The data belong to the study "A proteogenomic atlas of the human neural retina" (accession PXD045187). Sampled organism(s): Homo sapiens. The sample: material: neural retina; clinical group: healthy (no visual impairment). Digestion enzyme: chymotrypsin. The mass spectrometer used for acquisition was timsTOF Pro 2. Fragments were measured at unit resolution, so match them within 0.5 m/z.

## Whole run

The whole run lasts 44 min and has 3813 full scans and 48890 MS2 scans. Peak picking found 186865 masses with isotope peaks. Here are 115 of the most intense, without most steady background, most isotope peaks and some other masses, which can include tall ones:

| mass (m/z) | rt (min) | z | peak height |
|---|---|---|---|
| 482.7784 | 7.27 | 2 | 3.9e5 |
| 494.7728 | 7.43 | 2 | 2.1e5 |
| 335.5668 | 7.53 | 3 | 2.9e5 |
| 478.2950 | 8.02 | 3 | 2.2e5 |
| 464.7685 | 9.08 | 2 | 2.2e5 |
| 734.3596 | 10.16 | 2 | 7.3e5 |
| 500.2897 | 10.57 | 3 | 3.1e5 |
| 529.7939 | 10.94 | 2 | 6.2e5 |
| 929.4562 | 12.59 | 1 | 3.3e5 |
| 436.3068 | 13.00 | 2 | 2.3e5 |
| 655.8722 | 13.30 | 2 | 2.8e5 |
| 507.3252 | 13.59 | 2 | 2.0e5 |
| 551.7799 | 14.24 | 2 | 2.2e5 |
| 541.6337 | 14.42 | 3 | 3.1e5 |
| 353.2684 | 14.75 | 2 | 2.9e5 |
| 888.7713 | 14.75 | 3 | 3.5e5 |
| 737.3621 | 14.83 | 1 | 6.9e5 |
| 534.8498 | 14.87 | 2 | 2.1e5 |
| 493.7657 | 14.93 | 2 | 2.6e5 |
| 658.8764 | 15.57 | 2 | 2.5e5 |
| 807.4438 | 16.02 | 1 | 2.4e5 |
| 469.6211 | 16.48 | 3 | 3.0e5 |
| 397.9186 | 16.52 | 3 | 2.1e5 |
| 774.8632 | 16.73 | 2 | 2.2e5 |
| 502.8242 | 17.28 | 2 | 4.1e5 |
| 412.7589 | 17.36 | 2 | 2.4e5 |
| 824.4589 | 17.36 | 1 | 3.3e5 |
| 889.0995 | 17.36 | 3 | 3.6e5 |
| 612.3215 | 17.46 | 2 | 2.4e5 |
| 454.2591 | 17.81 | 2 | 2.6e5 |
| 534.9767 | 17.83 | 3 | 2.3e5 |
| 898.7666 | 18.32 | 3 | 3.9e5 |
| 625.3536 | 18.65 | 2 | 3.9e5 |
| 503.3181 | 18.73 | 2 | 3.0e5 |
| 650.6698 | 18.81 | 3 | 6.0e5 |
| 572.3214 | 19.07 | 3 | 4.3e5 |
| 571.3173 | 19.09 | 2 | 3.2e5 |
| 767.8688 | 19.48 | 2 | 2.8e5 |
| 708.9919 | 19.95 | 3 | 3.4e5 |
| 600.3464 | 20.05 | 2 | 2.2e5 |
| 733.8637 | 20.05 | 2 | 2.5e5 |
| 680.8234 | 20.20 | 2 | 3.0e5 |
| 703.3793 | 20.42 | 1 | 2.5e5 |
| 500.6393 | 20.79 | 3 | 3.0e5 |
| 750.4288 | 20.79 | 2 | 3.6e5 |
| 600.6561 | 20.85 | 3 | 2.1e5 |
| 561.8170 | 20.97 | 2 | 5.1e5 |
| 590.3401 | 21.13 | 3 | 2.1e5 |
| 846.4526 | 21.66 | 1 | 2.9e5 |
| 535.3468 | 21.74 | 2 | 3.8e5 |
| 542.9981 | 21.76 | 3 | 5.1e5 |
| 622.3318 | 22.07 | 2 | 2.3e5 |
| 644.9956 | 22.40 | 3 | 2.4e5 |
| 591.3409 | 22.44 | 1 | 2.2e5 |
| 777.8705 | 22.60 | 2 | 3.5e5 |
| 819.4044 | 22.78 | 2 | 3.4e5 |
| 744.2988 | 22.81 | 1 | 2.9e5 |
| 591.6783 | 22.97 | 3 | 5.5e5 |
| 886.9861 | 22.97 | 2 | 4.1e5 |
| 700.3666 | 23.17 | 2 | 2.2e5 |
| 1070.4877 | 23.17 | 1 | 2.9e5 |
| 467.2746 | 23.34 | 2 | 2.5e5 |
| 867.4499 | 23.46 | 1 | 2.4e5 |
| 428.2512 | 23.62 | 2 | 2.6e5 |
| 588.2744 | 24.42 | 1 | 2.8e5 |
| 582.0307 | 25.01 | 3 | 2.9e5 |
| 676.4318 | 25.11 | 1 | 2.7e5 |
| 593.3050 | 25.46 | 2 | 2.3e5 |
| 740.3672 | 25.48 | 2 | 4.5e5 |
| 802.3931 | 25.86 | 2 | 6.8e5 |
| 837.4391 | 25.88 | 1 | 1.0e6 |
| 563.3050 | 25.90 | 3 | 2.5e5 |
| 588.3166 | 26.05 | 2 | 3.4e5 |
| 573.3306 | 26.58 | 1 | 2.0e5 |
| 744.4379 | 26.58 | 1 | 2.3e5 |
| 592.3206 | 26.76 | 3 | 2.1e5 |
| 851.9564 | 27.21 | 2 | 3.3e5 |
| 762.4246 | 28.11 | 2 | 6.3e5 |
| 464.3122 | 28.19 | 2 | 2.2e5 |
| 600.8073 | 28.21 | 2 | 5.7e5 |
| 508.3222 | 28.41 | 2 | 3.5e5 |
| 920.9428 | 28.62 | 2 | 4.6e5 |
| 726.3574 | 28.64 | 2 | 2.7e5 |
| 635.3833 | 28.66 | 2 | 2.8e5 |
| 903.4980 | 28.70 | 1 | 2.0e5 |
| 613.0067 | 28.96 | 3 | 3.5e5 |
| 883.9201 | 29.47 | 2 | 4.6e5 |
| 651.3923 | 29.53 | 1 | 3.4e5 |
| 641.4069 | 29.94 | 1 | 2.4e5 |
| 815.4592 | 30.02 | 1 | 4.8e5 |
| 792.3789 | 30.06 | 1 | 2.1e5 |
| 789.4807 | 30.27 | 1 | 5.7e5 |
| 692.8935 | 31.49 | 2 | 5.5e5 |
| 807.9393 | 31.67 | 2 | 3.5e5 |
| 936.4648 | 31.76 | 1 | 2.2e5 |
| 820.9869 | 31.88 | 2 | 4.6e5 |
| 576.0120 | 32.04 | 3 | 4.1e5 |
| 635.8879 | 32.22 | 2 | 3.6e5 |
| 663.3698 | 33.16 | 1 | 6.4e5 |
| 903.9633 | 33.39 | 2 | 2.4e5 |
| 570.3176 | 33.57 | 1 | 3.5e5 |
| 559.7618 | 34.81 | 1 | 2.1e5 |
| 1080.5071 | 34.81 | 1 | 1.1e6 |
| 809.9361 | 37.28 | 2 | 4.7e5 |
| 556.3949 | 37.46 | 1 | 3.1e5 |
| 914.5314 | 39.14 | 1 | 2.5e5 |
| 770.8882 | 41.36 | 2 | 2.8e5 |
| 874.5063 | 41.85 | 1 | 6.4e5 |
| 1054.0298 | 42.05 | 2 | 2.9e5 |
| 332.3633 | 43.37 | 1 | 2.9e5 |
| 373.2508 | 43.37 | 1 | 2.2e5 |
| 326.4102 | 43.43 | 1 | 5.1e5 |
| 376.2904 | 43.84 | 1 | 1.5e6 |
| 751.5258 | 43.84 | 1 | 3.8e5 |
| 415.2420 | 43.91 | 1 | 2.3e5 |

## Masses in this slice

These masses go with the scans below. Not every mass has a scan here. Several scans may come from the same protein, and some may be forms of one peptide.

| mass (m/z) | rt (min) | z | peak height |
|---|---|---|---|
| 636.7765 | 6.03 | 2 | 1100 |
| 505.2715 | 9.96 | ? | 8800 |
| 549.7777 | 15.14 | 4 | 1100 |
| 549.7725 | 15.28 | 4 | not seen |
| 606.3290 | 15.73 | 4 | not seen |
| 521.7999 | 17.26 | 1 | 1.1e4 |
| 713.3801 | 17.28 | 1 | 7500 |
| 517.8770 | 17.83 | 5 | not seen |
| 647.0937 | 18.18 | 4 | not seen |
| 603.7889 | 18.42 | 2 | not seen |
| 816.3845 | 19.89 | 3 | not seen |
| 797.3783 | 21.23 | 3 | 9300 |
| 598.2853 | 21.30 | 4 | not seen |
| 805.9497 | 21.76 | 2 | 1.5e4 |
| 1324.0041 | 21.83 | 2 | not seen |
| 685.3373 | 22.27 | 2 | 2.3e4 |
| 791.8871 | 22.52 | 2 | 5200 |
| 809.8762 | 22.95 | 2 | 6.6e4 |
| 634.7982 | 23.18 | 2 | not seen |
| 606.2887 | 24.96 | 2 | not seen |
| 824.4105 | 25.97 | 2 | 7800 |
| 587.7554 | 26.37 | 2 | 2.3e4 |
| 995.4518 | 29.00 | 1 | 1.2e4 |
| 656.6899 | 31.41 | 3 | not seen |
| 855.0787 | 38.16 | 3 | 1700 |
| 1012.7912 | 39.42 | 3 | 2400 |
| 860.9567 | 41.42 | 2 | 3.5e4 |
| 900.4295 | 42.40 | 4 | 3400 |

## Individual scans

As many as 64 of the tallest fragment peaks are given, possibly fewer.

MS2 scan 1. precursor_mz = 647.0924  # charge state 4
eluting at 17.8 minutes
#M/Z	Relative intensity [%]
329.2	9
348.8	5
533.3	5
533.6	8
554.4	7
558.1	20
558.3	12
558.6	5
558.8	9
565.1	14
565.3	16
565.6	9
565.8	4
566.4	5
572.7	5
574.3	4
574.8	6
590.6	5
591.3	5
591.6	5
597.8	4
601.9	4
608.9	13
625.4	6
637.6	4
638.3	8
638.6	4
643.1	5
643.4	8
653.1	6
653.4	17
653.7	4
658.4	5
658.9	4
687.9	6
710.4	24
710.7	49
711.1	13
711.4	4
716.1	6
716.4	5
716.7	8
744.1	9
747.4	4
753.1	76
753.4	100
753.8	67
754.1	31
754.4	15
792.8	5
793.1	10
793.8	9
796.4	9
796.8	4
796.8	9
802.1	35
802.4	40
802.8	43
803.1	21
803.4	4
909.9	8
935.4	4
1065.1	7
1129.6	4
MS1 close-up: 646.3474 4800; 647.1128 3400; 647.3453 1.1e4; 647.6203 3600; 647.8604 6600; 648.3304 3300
Marked peaks:
  329.2 y2+ +FY
  744.1 y6+
  753.8 y12++
  802.8 y13++ +P
  909.9 y15++ +SK
  554.4 b5+
  625.4 b6+ +A
  348.8 b7++ +A
  608.9 b12++
  658.4 b13++ +V
  653.4 b18+++
  1065.1 b20++ +GD
  710.7 b20+++
  753.4 b21+++ +Q
Suggested sequence: RKVAVAAASKPHVEIRQDGDQFY
P(correct): 99%
Other possibilities: none
Protein: Cellular retinoic acid-binding protein 1 (CRABP1, P29762)

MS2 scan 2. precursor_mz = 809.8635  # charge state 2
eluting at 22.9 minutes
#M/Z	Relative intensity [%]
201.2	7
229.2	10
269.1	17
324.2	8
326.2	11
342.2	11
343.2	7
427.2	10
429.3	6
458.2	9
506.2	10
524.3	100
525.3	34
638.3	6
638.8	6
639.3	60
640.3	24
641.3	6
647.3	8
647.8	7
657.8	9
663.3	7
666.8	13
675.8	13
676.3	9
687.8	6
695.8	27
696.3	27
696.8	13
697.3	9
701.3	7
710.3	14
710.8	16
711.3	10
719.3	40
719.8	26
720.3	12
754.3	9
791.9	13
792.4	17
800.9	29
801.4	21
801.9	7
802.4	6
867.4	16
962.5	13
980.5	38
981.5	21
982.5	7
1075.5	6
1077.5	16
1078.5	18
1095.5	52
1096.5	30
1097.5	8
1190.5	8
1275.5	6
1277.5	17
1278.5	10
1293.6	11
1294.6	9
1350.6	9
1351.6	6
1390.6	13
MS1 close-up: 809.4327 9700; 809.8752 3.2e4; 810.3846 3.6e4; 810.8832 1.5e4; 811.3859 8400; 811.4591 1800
Marked peaks:
  269.1 y2+ +SY
  326.2 y3+ +G
  427.2 y4+ +T
  524.3 y5+ +P
  639.3 y6+ +D
  1075.5 y10+
  1190.5 y11+ +D
  1277.5 y12+ +S
  1390.6 y13+ +I
  695.8 y13++
  229.2 b2+ +EV
  342.2 b3+ +I
  429.3 b4+ +S
  867.4 b8+
  980.5 b9+ +I
  1095.5 b10+ +D
  1293.6 b12+ +PT
  647.3 b12++
  1350.6 b13+ +G
  675.8 b13++
  719.3 b14++ +S
  506.2 y5-H2O+
  324.2 b3-H2O+
  792.4 b7-H2O+
  962.5 b9-H2O+
  1077.5 b10-H2O+
  1275.5 b12-H2O+
  638.3 b12-H2O++
  201.2 a2+
  800.9 prec-H2O++
  525.3 y5+ M+1
  640.3 y6+ M+1
  981.5 b9+ M+1
  1096.5 b10+ M+1
  1278.5 y12+ M+1
  1294.6 b12+ M+1
  1351.6 b13+ M+1
Suggested sequence: EVISDEHGIDPTGSY
P(correct): 99%
Other possibilities: none
Protein: Tubulin beta-2A chain (TUBB2A, Q13885) (or a close relative)

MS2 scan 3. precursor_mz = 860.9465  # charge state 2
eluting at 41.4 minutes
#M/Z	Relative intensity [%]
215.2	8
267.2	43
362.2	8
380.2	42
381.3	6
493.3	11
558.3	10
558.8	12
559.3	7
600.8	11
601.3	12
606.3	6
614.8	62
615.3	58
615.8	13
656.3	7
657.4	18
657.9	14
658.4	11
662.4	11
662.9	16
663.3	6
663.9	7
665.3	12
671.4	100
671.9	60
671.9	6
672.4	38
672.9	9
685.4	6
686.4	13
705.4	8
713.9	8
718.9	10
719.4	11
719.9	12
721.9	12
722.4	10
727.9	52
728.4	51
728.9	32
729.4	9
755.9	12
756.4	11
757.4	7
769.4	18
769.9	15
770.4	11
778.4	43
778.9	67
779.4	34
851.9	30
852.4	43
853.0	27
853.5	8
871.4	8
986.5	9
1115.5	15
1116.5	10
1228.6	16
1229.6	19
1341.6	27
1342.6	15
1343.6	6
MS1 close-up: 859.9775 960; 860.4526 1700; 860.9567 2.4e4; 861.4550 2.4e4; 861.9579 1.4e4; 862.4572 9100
Marked peaks:
  267.2 y2+ +TF
  380.2 y3+ +L
  493.3 y4+ +I
  606.3 y5+ +L
  686.4 b5+
  757.4 b6+ +A
  871.4 b7+ +N
  986.5 b8+ +D
  1115.5 b9+ +E
  558.3 b9++
  1228.6 b10+ +L
  614.8 b10++
  1341.6 b11+ +I
  671.4 b11++
  727.9 b12++ +L
  778.4 b13++ +T
  362.2 y3-H2O+
  851.9 prec-H2O++
  381.3 y3+ M+1
  1116.5 b9+ M+1
  1342.6 b11+ M+1
Suggested sequence: WTRELANDELILTF
P(correct): 99%
Other possibilities: none
Protein: Cellular retinoic acid-binding protein 1 (CRABP1, P29762)

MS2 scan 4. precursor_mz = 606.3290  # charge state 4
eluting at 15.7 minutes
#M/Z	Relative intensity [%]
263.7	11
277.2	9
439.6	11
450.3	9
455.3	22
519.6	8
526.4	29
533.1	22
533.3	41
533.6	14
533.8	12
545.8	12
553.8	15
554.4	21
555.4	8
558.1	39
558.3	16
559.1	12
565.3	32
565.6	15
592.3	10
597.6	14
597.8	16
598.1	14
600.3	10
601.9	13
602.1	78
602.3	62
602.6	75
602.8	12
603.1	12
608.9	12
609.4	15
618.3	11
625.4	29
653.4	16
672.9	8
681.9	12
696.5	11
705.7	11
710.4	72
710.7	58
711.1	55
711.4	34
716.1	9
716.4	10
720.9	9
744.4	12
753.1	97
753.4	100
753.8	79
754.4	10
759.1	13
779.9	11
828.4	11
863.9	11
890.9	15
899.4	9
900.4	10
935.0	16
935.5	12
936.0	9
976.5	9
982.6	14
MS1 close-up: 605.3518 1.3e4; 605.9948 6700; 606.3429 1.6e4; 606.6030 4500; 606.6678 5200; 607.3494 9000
Relative to scan 1, the neutral mass is about 163.05 Da lighter. The peaks in common include that scan's b5+, b6+, b20+++ and b21+++. Shifted by that mass, divided by the ion's charge: that scan's y13++ to 720.9 (y12++ here), y15++ to 828.4 (y14++ here).
Marked peaks:
  720.9 y12++
  828.4 y14++ +SK
  863.9 y15++ +A
  899.4 y16++ +A
  935.0 y17++ +A
  455.3 b4+
  554.4 b5+ +V
  625.4 b6+ +A
  696.5 b7+ +A
  982.6 b10+ +ASK
  710.4 b20+++
  753.4 b21+++ +Q
  602.1 prec-H2O++++
  555.4 b5+ M+1
Suggested sequence: RKVAVAAASKPHVEIRQDGDQF
P(correct): 99%
Other possibilities: none
Protein: Cellular retinoic acid-binding protein 1 (CRABP1, P29762)

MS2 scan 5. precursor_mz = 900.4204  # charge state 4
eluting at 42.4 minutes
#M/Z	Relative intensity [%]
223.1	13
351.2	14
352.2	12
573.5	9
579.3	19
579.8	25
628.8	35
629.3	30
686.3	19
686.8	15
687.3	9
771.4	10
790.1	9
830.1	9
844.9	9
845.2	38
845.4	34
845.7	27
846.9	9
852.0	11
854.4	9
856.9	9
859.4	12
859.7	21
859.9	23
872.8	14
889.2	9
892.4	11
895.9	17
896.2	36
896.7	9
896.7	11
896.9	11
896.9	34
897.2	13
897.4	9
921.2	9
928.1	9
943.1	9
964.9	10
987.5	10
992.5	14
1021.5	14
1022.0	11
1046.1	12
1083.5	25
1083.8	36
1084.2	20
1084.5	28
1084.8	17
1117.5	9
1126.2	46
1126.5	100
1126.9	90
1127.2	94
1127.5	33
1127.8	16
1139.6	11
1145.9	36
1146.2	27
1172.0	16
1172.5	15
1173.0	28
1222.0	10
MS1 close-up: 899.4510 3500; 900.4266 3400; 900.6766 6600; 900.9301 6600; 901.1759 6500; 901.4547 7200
Marked peaks:
  223.1 y2+ +GF
  351.2 y3+ +Q
  964.9 y16++
  1021.5 y17++ +L
  1172.0 y20++ +DSV
  1222.0 y21++ +V
  579.3 b11++
  628.8 b12++ +V
  686.3 b13++ +D
  943.1 b18++
  1046.1 b28+++
  1083.8 b29+++ +L
  1126.5 b30+++ +Q
  897.4 b9-H2O+
  992.5 b19++ or b27+++
  896.2 prec-H2O++++
Suggested sequence: AKGHYTEGAELVDSVLDVVRKESESC[+57.0215]DC[+57.0215]LQGF
P(correct): 90%
Other possibilities: none
Protein: Tubulin beta-2A chain (TUBB2A, Q13885) (or a close relative)

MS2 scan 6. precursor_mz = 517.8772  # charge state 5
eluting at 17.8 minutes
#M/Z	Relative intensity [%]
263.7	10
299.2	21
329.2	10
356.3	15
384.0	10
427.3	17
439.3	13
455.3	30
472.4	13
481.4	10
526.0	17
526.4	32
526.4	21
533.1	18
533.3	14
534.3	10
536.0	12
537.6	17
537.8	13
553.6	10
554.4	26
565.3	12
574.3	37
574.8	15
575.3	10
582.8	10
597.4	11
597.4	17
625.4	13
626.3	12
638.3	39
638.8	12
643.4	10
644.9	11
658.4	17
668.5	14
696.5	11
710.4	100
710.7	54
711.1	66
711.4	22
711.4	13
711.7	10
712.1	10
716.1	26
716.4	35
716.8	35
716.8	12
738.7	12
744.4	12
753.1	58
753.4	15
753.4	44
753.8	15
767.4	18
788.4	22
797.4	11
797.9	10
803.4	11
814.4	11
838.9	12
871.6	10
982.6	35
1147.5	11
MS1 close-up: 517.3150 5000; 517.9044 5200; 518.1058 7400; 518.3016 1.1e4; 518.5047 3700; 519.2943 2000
The same neutral mass as scan 1, at another charge and at about the same time. Recurring here: that scan's b5+, b6+, b13++, b20+++, b21+++, y2+ and y6+.
Marked peaks:
  329.2 y2+ +FY
  744.4 y6+
  455.3 b4+
  554.4 b5+ +V
  625.4 b6+ +A
  696.5 b7+ +A
  767.4 b8+ +A
  982.6 b10+ +SK
  658.4 b13++ +PHV
  710.4 b20+++
  753.4 b21+++ +Q
  356.3 a3+
  439.3 y3-H2O+ or b13+++
Suggested sequence: RKVAVAAASKPHVEIRQDGDQFY
P(correct): 99%
Other possibilities: none
Protein: Cellular retinoic acid-binding protein 1 (CRABP1, P29762)

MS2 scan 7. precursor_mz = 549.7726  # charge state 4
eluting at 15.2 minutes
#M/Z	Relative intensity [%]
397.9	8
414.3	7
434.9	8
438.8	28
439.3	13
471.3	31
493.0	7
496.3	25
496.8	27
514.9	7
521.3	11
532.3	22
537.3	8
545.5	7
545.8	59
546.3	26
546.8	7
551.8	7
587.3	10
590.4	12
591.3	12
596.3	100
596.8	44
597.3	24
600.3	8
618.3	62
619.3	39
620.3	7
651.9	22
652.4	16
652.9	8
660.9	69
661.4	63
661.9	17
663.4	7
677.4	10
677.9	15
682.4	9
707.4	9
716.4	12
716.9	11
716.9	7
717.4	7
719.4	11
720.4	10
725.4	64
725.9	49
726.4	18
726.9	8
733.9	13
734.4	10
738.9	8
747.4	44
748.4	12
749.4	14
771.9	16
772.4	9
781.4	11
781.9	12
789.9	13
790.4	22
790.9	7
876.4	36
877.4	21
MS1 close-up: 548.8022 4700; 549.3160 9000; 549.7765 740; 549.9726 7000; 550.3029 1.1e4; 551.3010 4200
Marked peaks:
  663.4 y5+
  545.8 y9++
  596.3 y10++ +T
  725.4 y12++ +EE
  789.9 y13++ +E
  414.3 b4+
  471.3 b5+ +G
  618.3 b6+ +F
  747.4 b7+ +E
  600.3 b6-H2O+
  590.4 a6+
  719.4 a7+
  438.8 b8++ or y7++
  660.9 y11++ or b12++
  876.4 b8+ or y7+
  748.4 b7+ M+1
Suggested sequence: KVGEGFEEETVDGRKC[+57.0215]RSL
P(correct): 99%
Other possibilities: none
Protein: Cellular retinoic acid-binding protein 1 (CRABP1, P29762)

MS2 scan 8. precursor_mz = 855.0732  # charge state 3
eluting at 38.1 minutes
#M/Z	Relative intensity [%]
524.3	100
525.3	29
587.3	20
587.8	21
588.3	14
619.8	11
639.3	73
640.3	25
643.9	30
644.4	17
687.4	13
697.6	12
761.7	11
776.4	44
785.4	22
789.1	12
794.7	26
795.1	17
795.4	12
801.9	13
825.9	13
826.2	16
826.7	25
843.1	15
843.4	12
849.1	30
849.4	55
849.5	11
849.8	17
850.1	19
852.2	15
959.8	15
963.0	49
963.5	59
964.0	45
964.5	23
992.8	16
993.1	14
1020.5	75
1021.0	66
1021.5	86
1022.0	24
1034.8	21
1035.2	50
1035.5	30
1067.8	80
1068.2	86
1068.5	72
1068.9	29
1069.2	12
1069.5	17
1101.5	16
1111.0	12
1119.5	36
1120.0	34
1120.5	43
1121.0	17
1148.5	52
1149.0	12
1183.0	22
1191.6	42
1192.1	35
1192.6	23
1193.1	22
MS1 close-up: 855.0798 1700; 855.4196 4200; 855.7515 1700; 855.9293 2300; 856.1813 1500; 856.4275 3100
Compared with scan 2, the neutral mass is about 944.49 Da heavier. Recurring here: that scan's y5+ and y6+. Moved by the same mass, divided by the ion's charge: that scan's b12++ to 1119.5 (b20++ here), b13++ to 1148.5 (b21++ here), b14++ to 1191.6 (b22++ here).
Marked peaks:
  524.3 y5+
  639.3 y6+ +D
  643.9 b11++
  687.4 b12++ +S
  963.5 b17++
  1020.5 b18++ +D
  1119.5 b20++ +PT
  1148.5 b21++ +G
  1191.6 b22++ +S
  849.4 prec-H2O+++
  525.3 y5+ M+1
  640.3 y6+ M+1
Suggested sequence: NQIGAKFWEVISDEHGIDPTGSY
P(correct): 90%
Other possibilities: none
Protein: Tubulin beta-2A chain (TUBB2A, Q13885) (or a close relative)

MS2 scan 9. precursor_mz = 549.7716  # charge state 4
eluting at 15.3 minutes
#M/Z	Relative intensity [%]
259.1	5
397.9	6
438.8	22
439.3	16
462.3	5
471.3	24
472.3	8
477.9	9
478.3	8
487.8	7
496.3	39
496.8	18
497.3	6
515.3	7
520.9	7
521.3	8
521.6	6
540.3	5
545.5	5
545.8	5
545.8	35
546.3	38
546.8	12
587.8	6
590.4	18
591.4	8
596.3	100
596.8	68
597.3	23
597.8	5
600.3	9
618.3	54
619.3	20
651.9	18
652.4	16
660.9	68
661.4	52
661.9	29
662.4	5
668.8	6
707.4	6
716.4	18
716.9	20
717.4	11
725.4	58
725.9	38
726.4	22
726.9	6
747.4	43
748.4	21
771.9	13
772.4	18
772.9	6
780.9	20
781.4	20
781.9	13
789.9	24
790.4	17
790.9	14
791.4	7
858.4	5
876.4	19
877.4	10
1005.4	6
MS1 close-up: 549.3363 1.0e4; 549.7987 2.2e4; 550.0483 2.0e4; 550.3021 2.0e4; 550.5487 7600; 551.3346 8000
Same precursor as scan 7 and at about the same time. Shared peaks include scan 7's b5+, b6+, b7+, y9++, y10++, y12++ and y13++.
Marked peaks:
  496.3 y8++
  545.8 y9++ +V
  596.3 y10++ +T
  725.4 y12++ +EE
  789.9 y13++ +E
  471.3 b5+
  618.3 b6+ +F
  747.4 b7+ +E
  1005.4 b9+ +EE
  716.4 y12-H2O++
  780.9 y13-H2O++
  600.3 b6-H2O+
  590.4 a6+
  438.8 b8++ or y7++
  651.9 b12-H2O++ or y11-H2O++
  660.9 y11++ or b12++
  876.4 b8+ or y7+
  472.3 b5+ M+1
  619.3 b6+ M+1
  748.4 b7+ M+1
Suggested sequence: KVGEGFEEETVDGRKC[+57.0215]RSL
P(correct): 90%
Other possibilities: none
Protein: Cellular retinoic acid-binding protein 1 (CRABP1, P29762)

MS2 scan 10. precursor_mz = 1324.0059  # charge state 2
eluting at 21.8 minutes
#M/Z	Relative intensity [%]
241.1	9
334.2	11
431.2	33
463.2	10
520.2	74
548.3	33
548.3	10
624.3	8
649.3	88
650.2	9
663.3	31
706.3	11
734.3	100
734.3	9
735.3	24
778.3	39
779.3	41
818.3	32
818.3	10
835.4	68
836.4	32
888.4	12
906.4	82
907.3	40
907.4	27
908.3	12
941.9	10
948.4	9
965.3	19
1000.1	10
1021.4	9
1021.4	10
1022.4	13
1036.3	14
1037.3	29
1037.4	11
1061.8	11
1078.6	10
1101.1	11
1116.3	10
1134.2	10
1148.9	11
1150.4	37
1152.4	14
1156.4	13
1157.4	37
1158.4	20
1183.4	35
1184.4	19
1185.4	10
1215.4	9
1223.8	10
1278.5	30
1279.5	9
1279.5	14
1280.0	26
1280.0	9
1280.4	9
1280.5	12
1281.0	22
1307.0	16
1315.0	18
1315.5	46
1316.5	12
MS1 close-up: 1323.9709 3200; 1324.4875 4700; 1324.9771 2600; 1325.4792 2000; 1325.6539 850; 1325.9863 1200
Marked peaks:
  334.2 y3+ +DEA
  463.2 y4+ +E
  520.2 y5+ +G
  649.3 y6+ +E
  778.3 y7+ +E
  1036.3 y9+ +EE
  1183.4 y10+ +F
  548.3 b4+
  663.3 b5+ +D
  734.3 b6+ +A
  835.4 b7+ +T
  906.4 b8+ +A
  1021.4 b9+ +D
  1150.4 b10+ +E
  1278.5 b11+ +Q
  818.3 b7-NH3+
  888.4 b8-H2O+
  706.3 a6+
  1315.5 prec-H2O++
  650.2 y6+ M+1
  836.4 b7+ M+1
  1184.4 y10+ M+1
  1279.5 b11+ M+1
Suggested sequence: QQYQDATADEQGEFEEEEGEDEA
P(correct): 99%
Other possibilities: none
Protein: Tubulin beta-2A chain (TUBB2A, Q13885) (or a close relative)

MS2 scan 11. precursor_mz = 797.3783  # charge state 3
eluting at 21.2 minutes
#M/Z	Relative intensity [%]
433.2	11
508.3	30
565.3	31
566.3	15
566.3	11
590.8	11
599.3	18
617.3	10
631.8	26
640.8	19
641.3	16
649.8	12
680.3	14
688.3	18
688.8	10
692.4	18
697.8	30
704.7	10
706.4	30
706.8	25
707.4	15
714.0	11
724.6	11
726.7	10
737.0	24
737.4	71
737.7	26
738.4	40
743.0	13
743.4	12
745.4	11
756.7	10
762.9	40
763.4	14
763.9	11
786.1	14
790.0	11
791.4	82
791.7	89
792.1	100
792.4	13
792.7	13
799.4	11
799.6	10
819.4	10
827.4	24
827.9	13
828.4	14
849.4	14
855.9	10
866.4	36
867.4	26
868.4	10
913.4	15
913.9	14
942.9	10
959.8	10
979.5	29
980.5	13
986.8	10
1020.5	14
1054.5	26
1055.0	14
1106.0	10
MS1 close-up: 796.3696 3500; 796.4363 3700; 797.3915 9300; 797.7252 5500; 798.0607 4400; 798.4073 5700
Marked peaks:
  508.3 y4+
  565.3 y5+ +G
  680.3 y6+ +D
  737.4 y7+ +G
  866.4 y8+ +E
  979.5 y9+ +L
  433.2 b7++
  599.3 b10++ +CTQ
  649.8 b11++ +T
  706.4 b12++ +L
  762.9 b13++ +L
  827.4 b14++ +E
  855.9 b15++ +G
  913.4 b16++ +D
  1054.5 b19++ +GPK
  849.4 y8-NH3+
  791.7 prec-H2O+++
  566.3 y5+ M+1
  980.5 y9+ M+1
Suggested sequence: ENENKIHCTQTLLEGDGPKTY
P(correct): 99%
Other possibilities: none
Protein: Cellular retinoic acid-binding protein 1 (CRABP1, P29762)

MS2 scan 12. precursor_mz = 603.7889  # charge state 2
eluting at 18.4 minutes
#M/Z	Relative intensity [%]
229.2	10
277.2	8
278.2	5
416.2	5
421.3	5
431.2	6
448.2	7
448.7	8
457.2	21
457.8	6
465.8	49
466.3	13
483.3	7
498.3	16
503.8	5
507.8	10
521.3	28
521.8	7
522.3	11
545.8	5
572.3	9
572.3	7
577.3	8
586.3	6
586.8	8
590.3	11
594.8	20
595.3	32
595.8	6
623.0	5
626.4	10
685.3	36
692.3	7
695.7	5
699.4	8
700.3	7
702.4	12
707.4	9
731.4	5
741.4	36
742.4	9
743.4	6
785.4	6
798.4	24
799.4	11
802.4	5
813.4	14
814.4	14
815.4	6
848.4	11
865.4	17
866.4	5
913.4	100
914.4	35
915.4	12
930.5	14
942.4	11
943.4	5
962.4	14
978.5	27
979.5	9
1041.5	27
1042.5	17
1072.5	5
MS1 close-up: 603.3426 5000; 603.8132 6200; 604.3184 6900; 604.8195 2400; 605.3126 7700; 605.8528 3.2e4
Marked peaks:
  466.3 y4+
  865.4 y7+ +RQD
  978.5 y8+ +I
  229.2 b2+ +VE
  498.3 b4+ +IR
  626.4 b5+ +Q
  741.4 b6+ +D
  798.4 b7+ +G
  913.4 b8+ +D
  457.2 b8++
  1041.5 b9+ +Q
  521.3 b9++
  277.2 y2-NH3+
  692.3 y6-NH3+
  848.4 y7-NH3+
  594.8 prec-H2O++
  742.4 b6+ M+1
  799.4 b7+ M+1
  866.4 y7+ M+1
  914.4 b8+ M+1
  979.5 y8+ M+1
  1042.5 b9+ M+1
Suggested sequence: VEIRQDGDQF
P(correct): 99%
Other possibilities: none
Protein: Cellular retinoic acid-binding protein 1 (CRABP1, P29762)

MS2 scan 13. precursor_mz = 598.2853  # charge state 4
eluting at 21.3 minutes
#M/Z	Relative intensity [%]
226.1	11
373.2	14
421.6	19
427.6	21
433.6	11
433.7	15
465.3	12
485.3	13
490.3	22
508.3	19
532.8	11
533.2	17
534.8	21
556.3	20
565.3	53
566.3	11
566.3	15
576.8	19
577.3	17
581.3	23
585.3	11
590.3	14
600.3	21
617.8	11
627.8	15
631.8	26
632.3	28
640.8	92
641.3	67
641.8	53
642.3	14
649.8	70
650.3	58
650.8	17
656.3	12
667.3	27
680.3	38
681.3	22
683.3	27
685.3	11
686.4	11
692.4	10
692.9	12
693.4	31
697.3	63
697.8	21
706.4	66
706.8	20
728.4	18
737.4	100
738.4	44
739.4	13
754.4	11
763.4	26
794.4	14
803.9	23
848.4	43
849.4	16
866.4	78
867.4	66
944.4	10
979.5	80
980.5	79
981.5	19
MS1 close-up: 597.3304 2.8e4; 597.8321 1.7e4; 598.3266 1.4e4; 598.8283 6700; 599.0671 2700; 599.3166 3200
Same neutral mass as scan 11, in a different charge state and at about the same time. The peaks in common include that scan's b11++, b12++, y4+, y5+, y6+, y7+, y8+ and y9+.
Marked peaks:
  508.3 y4+
  565.3 y5+ +G
  680.3 y6+ +D
  737.4 y7+ +G
  866.4 y8+ +E
  979.5 y9+ +L
  373.2 b3+ +ENE
  728.4 b6+ +NKI
  649.8 b11++
  706.4 b12++ +L
  226.1 b2-H2O+
  590.3 b10-H2O++
  640.8 b11-H2O++
  490.3 y4-H2O+ or y9++
  848.4 b7-NH3+ or y8-H2O+
  566.3 y5+ M+1
  738.4 y7+ M+1
Suggested sequence: ENENKIHCTQTLLEGDGPKTY
P(correct): 99%
Other possibilities: none
Protein: Cellular retinoic acid-binding protein 1 (CRABP1, P29762)

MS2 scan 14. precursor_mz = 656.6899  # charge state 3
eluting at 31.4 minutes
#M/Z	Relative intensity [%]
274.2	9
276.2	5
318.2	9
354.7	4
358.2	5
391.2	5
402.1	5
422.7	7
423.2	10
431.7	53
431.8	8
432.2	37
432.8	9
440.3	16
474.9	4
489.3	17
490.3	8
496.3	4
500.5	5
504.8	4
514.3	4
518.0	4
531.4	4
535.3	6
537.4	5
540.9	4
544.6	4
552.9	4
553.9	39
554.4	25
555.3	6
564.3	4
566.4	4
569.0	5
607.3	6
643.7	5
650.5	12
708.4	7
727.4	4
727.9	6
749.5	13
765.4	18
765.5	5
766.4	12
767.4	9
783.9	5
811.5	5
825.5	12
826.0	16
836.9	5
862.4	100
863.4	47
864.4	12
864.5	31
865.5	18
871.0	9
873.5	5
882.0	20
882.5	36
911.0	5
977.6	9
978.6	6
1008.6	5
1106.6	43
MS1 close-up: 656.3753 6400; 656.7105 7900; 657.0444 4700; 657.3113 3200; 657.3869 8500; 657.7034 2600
Marked peaks:
  274.2 y2+ +VR
  607.3 y5+ +MDS
  708.4 y6+ +T
  354.7 y6++
  765.4 y7+ +G
  862.4 y8+ +P
  431.7 y8++
  496.3 y9++ +E
  552.9 y10++ +L
  537.4 b5+
  650.5 b6+ +L
  749.5 b7+ +V
  977.6 b9+ +DL
  489.3 b9++
  1106.6 b10+ +E
  553.9 b10++
  863.4 y8+ M+1
  978.6 b9+ M+1
Suggested sequence: VPRAILVDLEPGTMDSVR
P(correct): 99%
Other possibilities: none
Protein: Tubulin beta-2A chain (TUBB2A, Q13885) (or a close relative)

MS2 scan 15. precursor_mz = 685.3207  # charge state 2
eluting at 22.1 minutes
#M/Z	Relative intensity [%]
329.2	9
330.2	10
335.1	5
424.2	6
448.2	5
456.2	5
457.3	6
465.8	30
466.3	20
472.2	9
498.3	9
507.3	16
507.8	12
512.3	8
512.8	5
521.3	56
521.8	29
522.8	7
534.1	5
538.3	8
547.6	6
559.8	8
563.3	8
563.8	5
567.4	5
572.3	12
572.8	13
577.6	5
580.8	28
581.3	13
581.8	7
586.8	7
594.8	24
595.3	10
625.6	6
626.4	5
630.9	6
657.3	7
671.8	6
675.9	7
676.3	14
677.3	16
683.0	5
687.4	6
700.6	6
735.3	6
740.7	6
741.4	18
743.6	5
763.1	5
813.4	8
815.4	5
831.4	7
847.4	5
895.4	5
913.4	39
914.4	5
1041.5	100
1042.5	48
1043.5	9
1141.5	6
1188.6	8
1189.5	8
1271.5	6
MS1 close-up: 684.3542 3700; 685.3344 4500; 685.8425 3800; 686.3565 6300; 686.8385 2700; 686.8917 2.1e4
Relative to scan 12, the neutral mass is about 163.06 Da heavier. Recurring here: scan 12's b4+, b5+, b6+, b8+, b9+ and b9++. Shifted by that mass: that scan's y8+ to 1141.5 (y9+ here).
Marked peaks:
  329.2 y2+ +FY
  457.3 y3+ +Q
  572.3 y4+ +D
  1141.5 y9+
  498.3 b4+
  626.4 b5+ +Q
  741.4 b6+ +D
  913.4 b8+ +GD
  1041.5 b9+ +Q
  521.3 b9++
  1188.6 b10+ +F
  594.8 b10++
  895.4 b8-H2O+
  676.3 prec-H2O++
  914.4 b8+ M+1
  1042.5 b9+ M+1
Suggested sequence: VEIRQDGDQFY
P(correct): 99%
Other possibilities: none
Protein: Cellular retinoic acid-binding protein 1 (CRABP1, P29762)

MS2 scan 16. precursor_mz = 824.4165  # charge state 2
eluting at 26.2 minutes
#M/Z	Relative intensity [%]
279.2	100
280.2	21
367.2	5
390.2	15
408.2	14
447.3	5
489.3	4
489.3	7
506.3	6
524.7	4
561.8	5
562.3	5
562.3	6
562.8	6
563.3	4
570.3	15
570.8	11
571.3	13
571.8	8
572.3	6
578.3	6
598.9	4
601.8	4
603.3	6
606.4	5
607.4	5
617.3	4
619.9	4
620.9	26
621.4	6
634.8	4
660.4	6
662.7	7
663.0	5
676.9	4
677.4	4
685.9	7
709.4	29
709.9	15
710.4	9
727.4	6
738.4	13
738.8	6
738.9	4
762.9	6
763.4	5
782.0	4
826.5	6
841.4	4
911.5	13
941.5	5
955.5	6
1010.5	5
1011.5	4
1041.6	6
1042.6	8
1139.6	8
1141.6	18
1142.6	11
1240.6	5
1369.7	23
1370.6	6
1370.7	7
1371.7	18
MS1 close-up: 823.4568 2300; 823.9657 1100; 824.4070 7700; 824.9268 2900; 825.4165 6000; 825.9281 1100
Marked peaks:
  279.2 y2+ +PY
  408.2 y3+ +E
  606.4 y5+ +VV
  617.3 y11++
  709.4 y13++ +PS
  826.5 b8+
  941.5 b9+ +D
  1042.6 b10+ +T
  1141.6 b11+ +V
  1240.6 b12+ +V
  620.9 b12++
  1369.7 b13+ +E
  390.2 y3-H2O+
  489.3 y4-H2O+
  1142.6 b11+ M+1
  1370.6 b13+ M+1
Suggested sequence: VMPSPKVSDTVVEPY
P(correct): 99%
Other possibilities: none
Protein: Tubulin beta-2A chain (TUBB2A, Q13885) (or a close relative)

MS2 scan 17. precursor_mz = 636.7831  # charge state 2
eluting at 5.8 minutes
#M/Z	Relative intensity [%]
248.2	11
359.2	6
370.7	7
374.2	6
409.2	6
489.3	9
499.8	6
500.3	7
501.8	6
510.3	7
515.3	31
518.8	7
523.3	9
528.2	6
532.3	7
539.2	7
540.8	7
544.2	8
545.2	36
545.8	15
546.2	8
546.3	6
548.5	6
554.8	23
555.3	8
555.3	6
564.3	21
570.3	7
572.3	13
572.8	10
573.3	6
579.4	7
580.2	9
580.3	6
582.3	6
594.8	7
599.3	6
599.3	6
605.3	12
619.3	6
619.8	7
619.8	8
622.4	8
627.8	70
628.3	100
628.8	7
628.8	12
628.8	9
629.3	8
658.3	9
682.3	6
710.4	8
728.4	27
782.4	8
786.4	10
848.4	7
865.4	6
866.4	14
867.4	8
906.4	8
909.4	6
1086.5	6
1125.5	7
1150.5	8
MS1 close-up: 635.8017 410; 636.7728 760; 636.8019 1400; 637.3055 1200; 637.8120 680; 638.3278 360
Marked peaks:
  248.2 y2+ +TQ
  545.2 y4+ +HC[+57.0215]
  658.3 y5+ +I
  786.4 y6+ +K
  515.3 y8++ +EN
  572.3 y9++ +N
  728.4 b6+
  865.4 b7+ +H
  528.2 y4-NH3+
  1125.5 y9-H2O+
  710.4 b6-H2O+
  848.4 b7-NH3+
  627.8 prec-H2O++
Suggested sequence: ENENKIHC[+57.0215]TQ
P(correct): 99%
Other possibilities: none
Protein: Cellular retinoic acid-binding protein 1 (CRABP1, P29762)

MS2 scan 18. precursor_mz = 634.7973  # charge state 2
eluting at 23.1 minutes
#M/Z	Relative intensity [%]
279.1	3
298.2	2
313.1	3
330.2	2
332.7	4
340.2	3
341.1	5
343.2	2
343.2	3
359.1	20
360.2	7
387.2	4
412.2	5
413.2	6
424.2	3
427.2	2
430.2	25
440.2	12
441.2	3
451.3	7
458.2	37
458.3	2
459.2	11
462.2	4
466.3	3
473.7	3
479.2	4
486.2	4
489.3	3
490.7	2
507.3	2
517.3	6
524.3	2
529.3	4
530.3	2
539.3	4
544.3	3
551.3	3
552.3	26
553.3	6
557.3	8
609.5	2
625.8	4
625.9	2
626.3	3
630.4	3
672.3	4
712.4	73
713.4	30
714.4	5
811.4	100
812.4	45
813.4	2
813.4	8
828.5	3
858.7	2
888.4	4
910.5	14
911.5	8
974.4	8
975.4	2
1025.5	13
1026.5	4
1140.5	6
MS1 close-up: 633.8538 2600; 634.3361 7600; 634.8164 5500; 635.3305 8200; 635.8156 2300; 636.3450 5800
Marked peaks:
  451.3 y3+ +RIY
  552.3 y4+ +T
  712.4 y5+ +C[+57.0215]
  811.4 y6+ +V
  910.5 y7+ +V
  1025.5 y8+ +D
  1140.5 y9+ +D
  359.1 b4+
  458.2 b5+ +V
  557.3 b6+ +V
  974.4 b9+ +C[+57.0215]TR
  341.1 b4-H2O+
  440.2 b5-H2O+
  539.3 b6-H2O+
  430.2 a5+
  529.3 a6+
  360.2 b4+ M+1
  441.2 b5-H2O+ M+1
  553.3 y4+ M+1
  713.4 y5+ M+1
  812.4 y6+ M+1
  911.5 y7+ M+1
  975.4 b9+ M+1
  1026.5 y8+ M+1
Suggested sequence: GADDVVC[+57.0215]TRIY
P(correct): 99%
Other possibilities: none
Protein: Cellular retinoic acid-binding protein 1 (CRABP1, P29762)

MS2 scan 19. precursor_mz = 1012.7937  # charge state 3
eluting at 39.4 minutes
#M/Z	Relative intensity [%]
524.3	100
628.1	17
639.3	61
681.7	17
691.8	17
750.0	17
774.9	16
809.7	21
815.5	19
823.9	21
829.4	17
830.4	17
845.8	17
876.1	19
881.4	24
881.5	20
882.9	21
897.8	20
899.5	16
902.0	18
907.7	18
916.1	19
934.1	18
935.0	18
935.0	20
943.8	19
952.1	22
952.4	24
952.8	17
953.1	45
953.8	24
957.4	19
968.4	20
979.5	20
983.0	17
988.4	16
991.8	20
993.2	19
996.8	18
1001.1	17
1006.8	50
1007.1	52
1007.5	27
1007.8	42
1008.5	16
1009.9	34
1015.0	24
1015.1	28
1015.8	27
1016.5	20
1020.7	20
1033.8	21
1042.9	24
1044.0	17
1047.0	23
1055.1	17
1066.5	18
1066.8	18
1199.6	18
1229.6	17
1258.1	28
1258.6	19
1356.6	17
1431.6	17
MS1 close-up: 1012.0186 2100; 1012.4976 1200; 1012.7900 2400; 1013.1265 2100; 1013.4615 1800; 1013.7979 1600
Relative to scan 8, this peptide measures about 473.16 Da heavier. The peaks in common include that scan's y5+ and y6+. Shifted by that mass, divided by the ion's charge: scan 8's b17++ to 1199.6 (b22++ here).
Marked peaks:
  524.3 y5+
  639.3 y6+ +D
  829.4 b8+
  957.4 b10+ +GA
  823.9 b15++
  1199.6 b22++
  1007.1 prec-H2O+++
Suggested sequence: AGQC[+57.0215]GNQIGAKFWEVISDEHGIDPTGSY
P(correct): 85%
Other possibilities: none
Protein: Tubulin beta-2A chain (TUBB2A, Q13885) (or a close relative)

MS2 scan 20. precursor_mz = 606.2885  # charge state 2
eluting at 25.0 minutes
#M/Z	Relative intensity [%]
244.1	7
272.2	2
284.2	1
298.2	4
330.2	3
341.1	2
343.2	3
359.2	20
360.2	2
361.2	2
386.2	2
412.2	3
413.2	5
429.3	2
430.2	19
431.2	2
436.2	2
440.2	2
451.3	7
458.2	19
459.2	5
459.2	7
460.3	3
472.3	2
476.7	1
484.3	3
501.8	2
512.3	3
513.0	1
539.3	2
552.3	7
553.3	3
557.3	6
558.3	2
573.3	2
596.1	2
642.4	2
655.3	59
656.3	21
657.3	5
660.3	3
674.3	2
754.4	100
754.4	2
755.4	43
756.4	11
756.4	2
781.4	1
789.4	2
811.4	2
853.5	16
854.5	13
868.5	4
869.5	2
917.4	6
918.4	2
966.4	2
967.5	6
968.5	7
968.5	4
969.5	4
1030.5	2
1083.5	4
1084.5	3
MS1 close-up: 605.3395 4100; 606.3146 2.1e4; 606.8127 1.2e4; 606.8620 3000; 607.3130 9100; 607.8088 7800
Relative to scan 18, this peptide measures about 57.02 Da lighter. Shared peaks include scan 18's b4+, b5+, b6+, y3+ and y4+. Shifted by that mass: scan 18's b9+ to 917.4, y5+ to 655.3, y6+ to 754.4, y7+ to 853.5, y8+ to 968.5.
Marked peaks:
  451.3 y3+ +RIY
  552.3 y4+ +T
  655.3 y5+ +C
  754.4 y6+ +V
  853.5 y7+ +V
  968.5 y8+ +D
  1083.5 y9+ +D
  244.1 b3+ +GAD
  359.2 b4+ +D
  458.2 b5+ +V
  557.3 b6+ +V
  660.3 b7+ +C
  917.4 b9+ +TR
  1030.5 b10+ +I
  440.2 b5-H2O+
  430.2 a5+
  360.2 b4+ M+1
  459.2 b5+ M+1
  553.3 y4+ M+1
  558.3 b6+ M+1
  656.3 y5+ M+1
  918.4 b9+ M+1
  1084.5 y9+ M+1
Suggested sequence: GADDVVCTRIY
P(correct): 99%
Other possibilities: none
Protein: Cellular retinoic acid-binding protein 1 (CRABP1, P29762)

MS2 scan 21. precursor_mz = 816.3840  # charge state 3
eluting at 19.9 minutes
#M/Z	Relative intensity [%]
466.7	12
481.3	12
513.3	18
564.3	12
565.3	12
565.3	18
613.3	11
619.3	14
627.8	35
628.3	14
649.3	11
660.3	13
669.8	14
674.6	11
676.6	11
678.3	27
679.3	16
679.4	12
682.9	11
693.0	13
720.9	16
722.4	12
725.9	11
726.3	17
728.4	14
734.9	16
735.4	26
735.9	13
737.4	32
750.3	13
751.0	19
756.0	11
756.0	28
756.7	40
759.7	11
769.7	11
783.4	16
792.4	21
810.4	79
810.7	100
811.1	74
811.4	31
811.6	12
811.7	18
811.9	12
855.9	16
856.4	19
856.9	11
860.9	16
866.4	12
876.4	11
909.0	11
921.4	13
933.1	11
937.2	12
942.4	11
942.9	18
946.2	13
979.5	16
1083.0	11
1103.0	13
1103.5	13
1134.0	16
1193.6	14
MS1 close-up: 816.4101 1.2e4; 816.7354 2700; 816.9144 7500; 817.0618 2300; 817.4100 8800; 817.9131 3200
Against scan 11, the neutral mass is about 57.02 Da heavier. Recurring here: scan 11's y5+, y7+, y8+ and y9+. Shifted by that mass, divided by the ion's charge: that scan's b10++ to 627.8, b11++ to 678.3, b12++ to 734.9, b14++ to 855.9, b19++ to 1083.0.
Marked peaks:
  565.3 y5+
  737.4 y7+ +GD
  866.4 y8+ +E
  979.5 y9+ +L
  1193.6 y11+ +TL
  728.4 b6+
  513.3 b8++ +HC[+57.0215]
  627.8 b10++ +TQ
  678.3 b11++ +T
  734.9 b12++ +L
  855.9 b14++ +LE
  1083.0 b19++
  810.7 prec-H2O+++
Suggested sequence: ENENKIHC[+57.0215]TQTLLEGDGPKTY
P(correct): 99%
Other possibilities: none
Protein: Cellular retinoic acid-binding protein 1 (CRABP1, P29762)

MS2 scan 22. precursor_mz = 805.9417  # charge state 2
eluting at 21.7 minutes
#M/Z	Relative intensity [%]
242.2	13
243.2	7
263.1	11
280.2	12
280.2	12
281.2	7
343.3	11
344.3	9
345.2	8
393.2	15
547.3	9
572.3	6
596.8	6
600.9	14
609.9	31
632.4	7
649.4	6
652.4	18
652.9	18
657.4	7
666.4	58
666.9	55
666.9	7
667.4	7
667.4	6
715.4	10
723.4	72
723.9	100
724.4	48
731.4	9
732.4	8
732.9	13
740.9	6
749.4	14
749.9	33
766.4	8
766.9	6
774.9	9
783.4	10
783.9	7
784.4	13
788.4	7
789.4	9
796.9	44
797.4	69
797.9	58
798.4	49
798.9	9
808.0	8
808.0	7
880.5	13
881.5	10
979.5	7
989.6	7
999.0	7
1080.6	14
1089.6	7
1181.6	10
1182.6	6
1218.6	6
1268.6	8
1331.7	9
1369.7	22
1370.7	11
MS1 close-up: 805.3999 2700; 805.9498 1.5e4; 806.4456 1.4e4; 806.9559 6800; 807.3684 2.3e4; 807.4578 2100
Marked peaks:
  280.2 y2+ +NF
  393.2 y3+ +I
  724.4 y6+ +TTE
  880.5 y7+ +R
  979.5 y8+ +V
  1080.6 y9+ +T
  1181.6 y10+ +T
  1268.6 y11+ +S
  1369.7 y12+ +T
  749.4 y13++ +K
  242.2 b2+ +IK
  343.3 b3+ +T
  632.4 b6+ +STT
  731.4 b7+ +V
  1089.6 b10+ +RTT
  1218.6 b11+ +E
  609.9 b11++
  1331.7 b12+ +I
  666.4 b12++
  723.4 b13++ +N
  263.1 y2-NH3+
  796.9 prec-H2O++
  1182.6 y10+ M+1
  1370.7 y12+ M+1
Suggested sequence: IKTSTTVRTTEINF
P(correct): 99%
Other possibilities: none
Protein: Cellular retinoic acid-binding protein 1 (CRABP1, P29762) (or a close relative)

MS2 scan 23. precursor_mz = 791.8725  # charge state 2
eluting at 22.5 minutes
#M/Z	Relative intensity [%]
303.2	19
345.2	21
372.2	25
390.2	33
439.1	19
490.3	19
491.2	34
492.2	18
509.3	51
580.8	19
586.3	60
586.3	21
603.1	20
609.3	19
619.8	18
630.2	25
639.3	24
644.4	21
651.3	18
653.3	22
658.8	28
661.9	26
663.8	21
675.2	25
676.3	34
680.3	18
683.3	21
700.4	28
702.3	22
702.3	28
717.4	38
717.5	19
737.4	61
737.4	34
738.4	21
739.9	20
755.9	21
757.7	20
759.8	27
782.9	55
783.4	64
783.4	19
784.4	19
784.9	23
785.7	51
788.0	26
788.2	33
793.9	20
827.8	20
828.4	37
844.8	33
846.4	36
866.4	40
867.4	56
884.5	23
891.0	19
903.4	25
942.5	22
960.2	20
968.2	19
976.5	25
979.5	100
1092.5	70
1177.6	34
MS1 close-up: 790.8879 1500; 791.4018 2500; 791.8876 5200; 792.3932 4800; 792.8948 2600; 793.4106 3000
Against scan 13, this peptide measures about 807.38 Da lighter. The peaks in common include scan 13's y6+, y7+, y8+ and y9+.
Marked peaks:
  680.3 y6+
  737.4 y7+ +G
  866.4 y8+ +E
  979.5 y9+ +L
  1092.5 y10+ +L
  390.2 b3+ +C[+57.0215]TQ
  491.2 b4+ +T
  717.4 b6+ +LL
  846.4 b7+ +E
  903.4 b8+ +G
  372.2 b3-H2O+
  586.3 b5-H2O+
  700.4 b6-NH3+
  828.4 b7-H2O+
  490.3 y4-H2O+ or y9++
  782.9 prec-H2O++
Suggested sequence: C[+57.0215]TQTLLEGDGPKTY
P(correct): 90%
Other possibilities: none
Protein: Cellular retinoic acid-binding protein 1 (CRABP1, P29762)

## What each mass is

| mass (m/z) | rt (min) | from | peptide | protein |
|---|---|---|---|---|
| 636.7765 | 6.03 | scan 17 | ENENKIHC[+57.0215]TQ | CRABP1 |
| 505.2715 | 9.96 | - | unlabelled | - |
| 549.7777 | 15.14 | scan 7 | KVGEGFEEETVDGRKC[+57.0215]RSL | CRABP1 |
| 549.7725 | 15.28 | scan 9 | KVGEGFEEETVDGRKC[+57.0215]RSL | CRABP1 |
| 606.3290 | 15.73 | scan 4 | RKVAVAAASKPHVEIRQDGDQF | CRABP1 |
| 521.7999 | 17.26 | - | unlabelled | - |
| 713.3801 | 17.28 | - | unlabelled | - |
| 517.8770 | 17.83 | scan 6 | RKVAVAAASKPHVEIRQDGDQFY | CRABP1 |
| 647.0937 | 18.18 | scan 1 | RKVAVAAASKPHVEIRQDGDQFY | CRABP1 |
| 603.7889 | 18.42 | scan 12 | VEIRQDGDQF | CRABP1 |
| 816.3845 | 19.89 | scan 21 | ENENKIHC[+57.0215]TQTLLEGDGPKTY | CRABP1 |
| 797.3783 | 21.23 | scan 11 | ENENKIHCTQTLLEGDGPKTY | CRABP1 |
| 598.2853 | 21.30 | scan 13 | ENENKIHCTQTLLEGDGPKTY | CRABP1 |
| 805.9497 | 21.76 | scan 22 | IKTSTTVRTTEINF | CRABP1 (or a close relative) |
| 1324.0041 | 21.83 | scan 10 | QQYQDATADEQGEFEEEEGEDEA | TUBB2A (or a close relative) |
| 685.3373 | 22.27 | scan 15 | VEIRQDGDQFY | CRABP1 |
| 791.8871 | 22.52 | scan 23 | C[+57.0215]TQTLLEGDGPKTY | CRABP1 |
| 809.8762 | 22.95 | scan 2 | EVISDEHGIDPTGSY | TUBB2A (or a close relative) |
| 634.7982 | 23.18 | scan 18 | GADDVVC[+57.0215]TRIY | CRABP1 |
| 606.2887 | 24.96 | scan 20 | GADDVVCTRIY | CRABP1 |
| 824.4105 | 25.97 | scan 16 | VMPSPKVSDTVVEPY | TUBB2A (or a close relative) |
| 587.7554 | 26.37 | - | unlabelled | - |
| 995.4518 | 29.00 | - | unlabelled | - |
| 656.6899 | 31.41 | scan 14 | VPRAILVDLEPGTMDSVR | TUBB2A (or a close relative) |
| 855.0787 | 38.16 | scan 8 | NQIGAKFWEVISDEHGIDPTGSY | TUBB2A (or a close relative) |
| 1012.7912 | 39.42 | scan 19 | AGQC[+57.0215]GNQIGAKFWEVISDEHGIDPTGSY | TUBB2A (or a close relative) |
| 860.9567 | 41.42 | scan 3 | WTRELANDELILTF | CRABP1 |
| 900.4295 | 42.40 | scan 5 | AKGHYTEGAELVDSVLDVVRKESESC[+57.0215]DC[+57.0215]LQGF | TUBB2A (or a close relative) |

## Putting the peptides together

- Scans 1, 3, 4, 6, 7, 9, 11, 12, 13, 15, 17, 18, 20, 21, 22 and 23: 11 peptides of Cellular retinoic acid-binding protein 1 (CRABP1, P29762). These scans cover residues 30-85 and 89-134 of its 137 residues. 1 of the peptides could also come from a close relative.
- Scans 2, 5, 8, 10, 14, 16 and 19: 7 peptides of Tubulin beta-2A chain (TUBB2A, Q13885). These scans cover residues 9-36, 60-77, 102-133, 169-183 and 423-445 of its 445 residues. Each could also come from a close relative.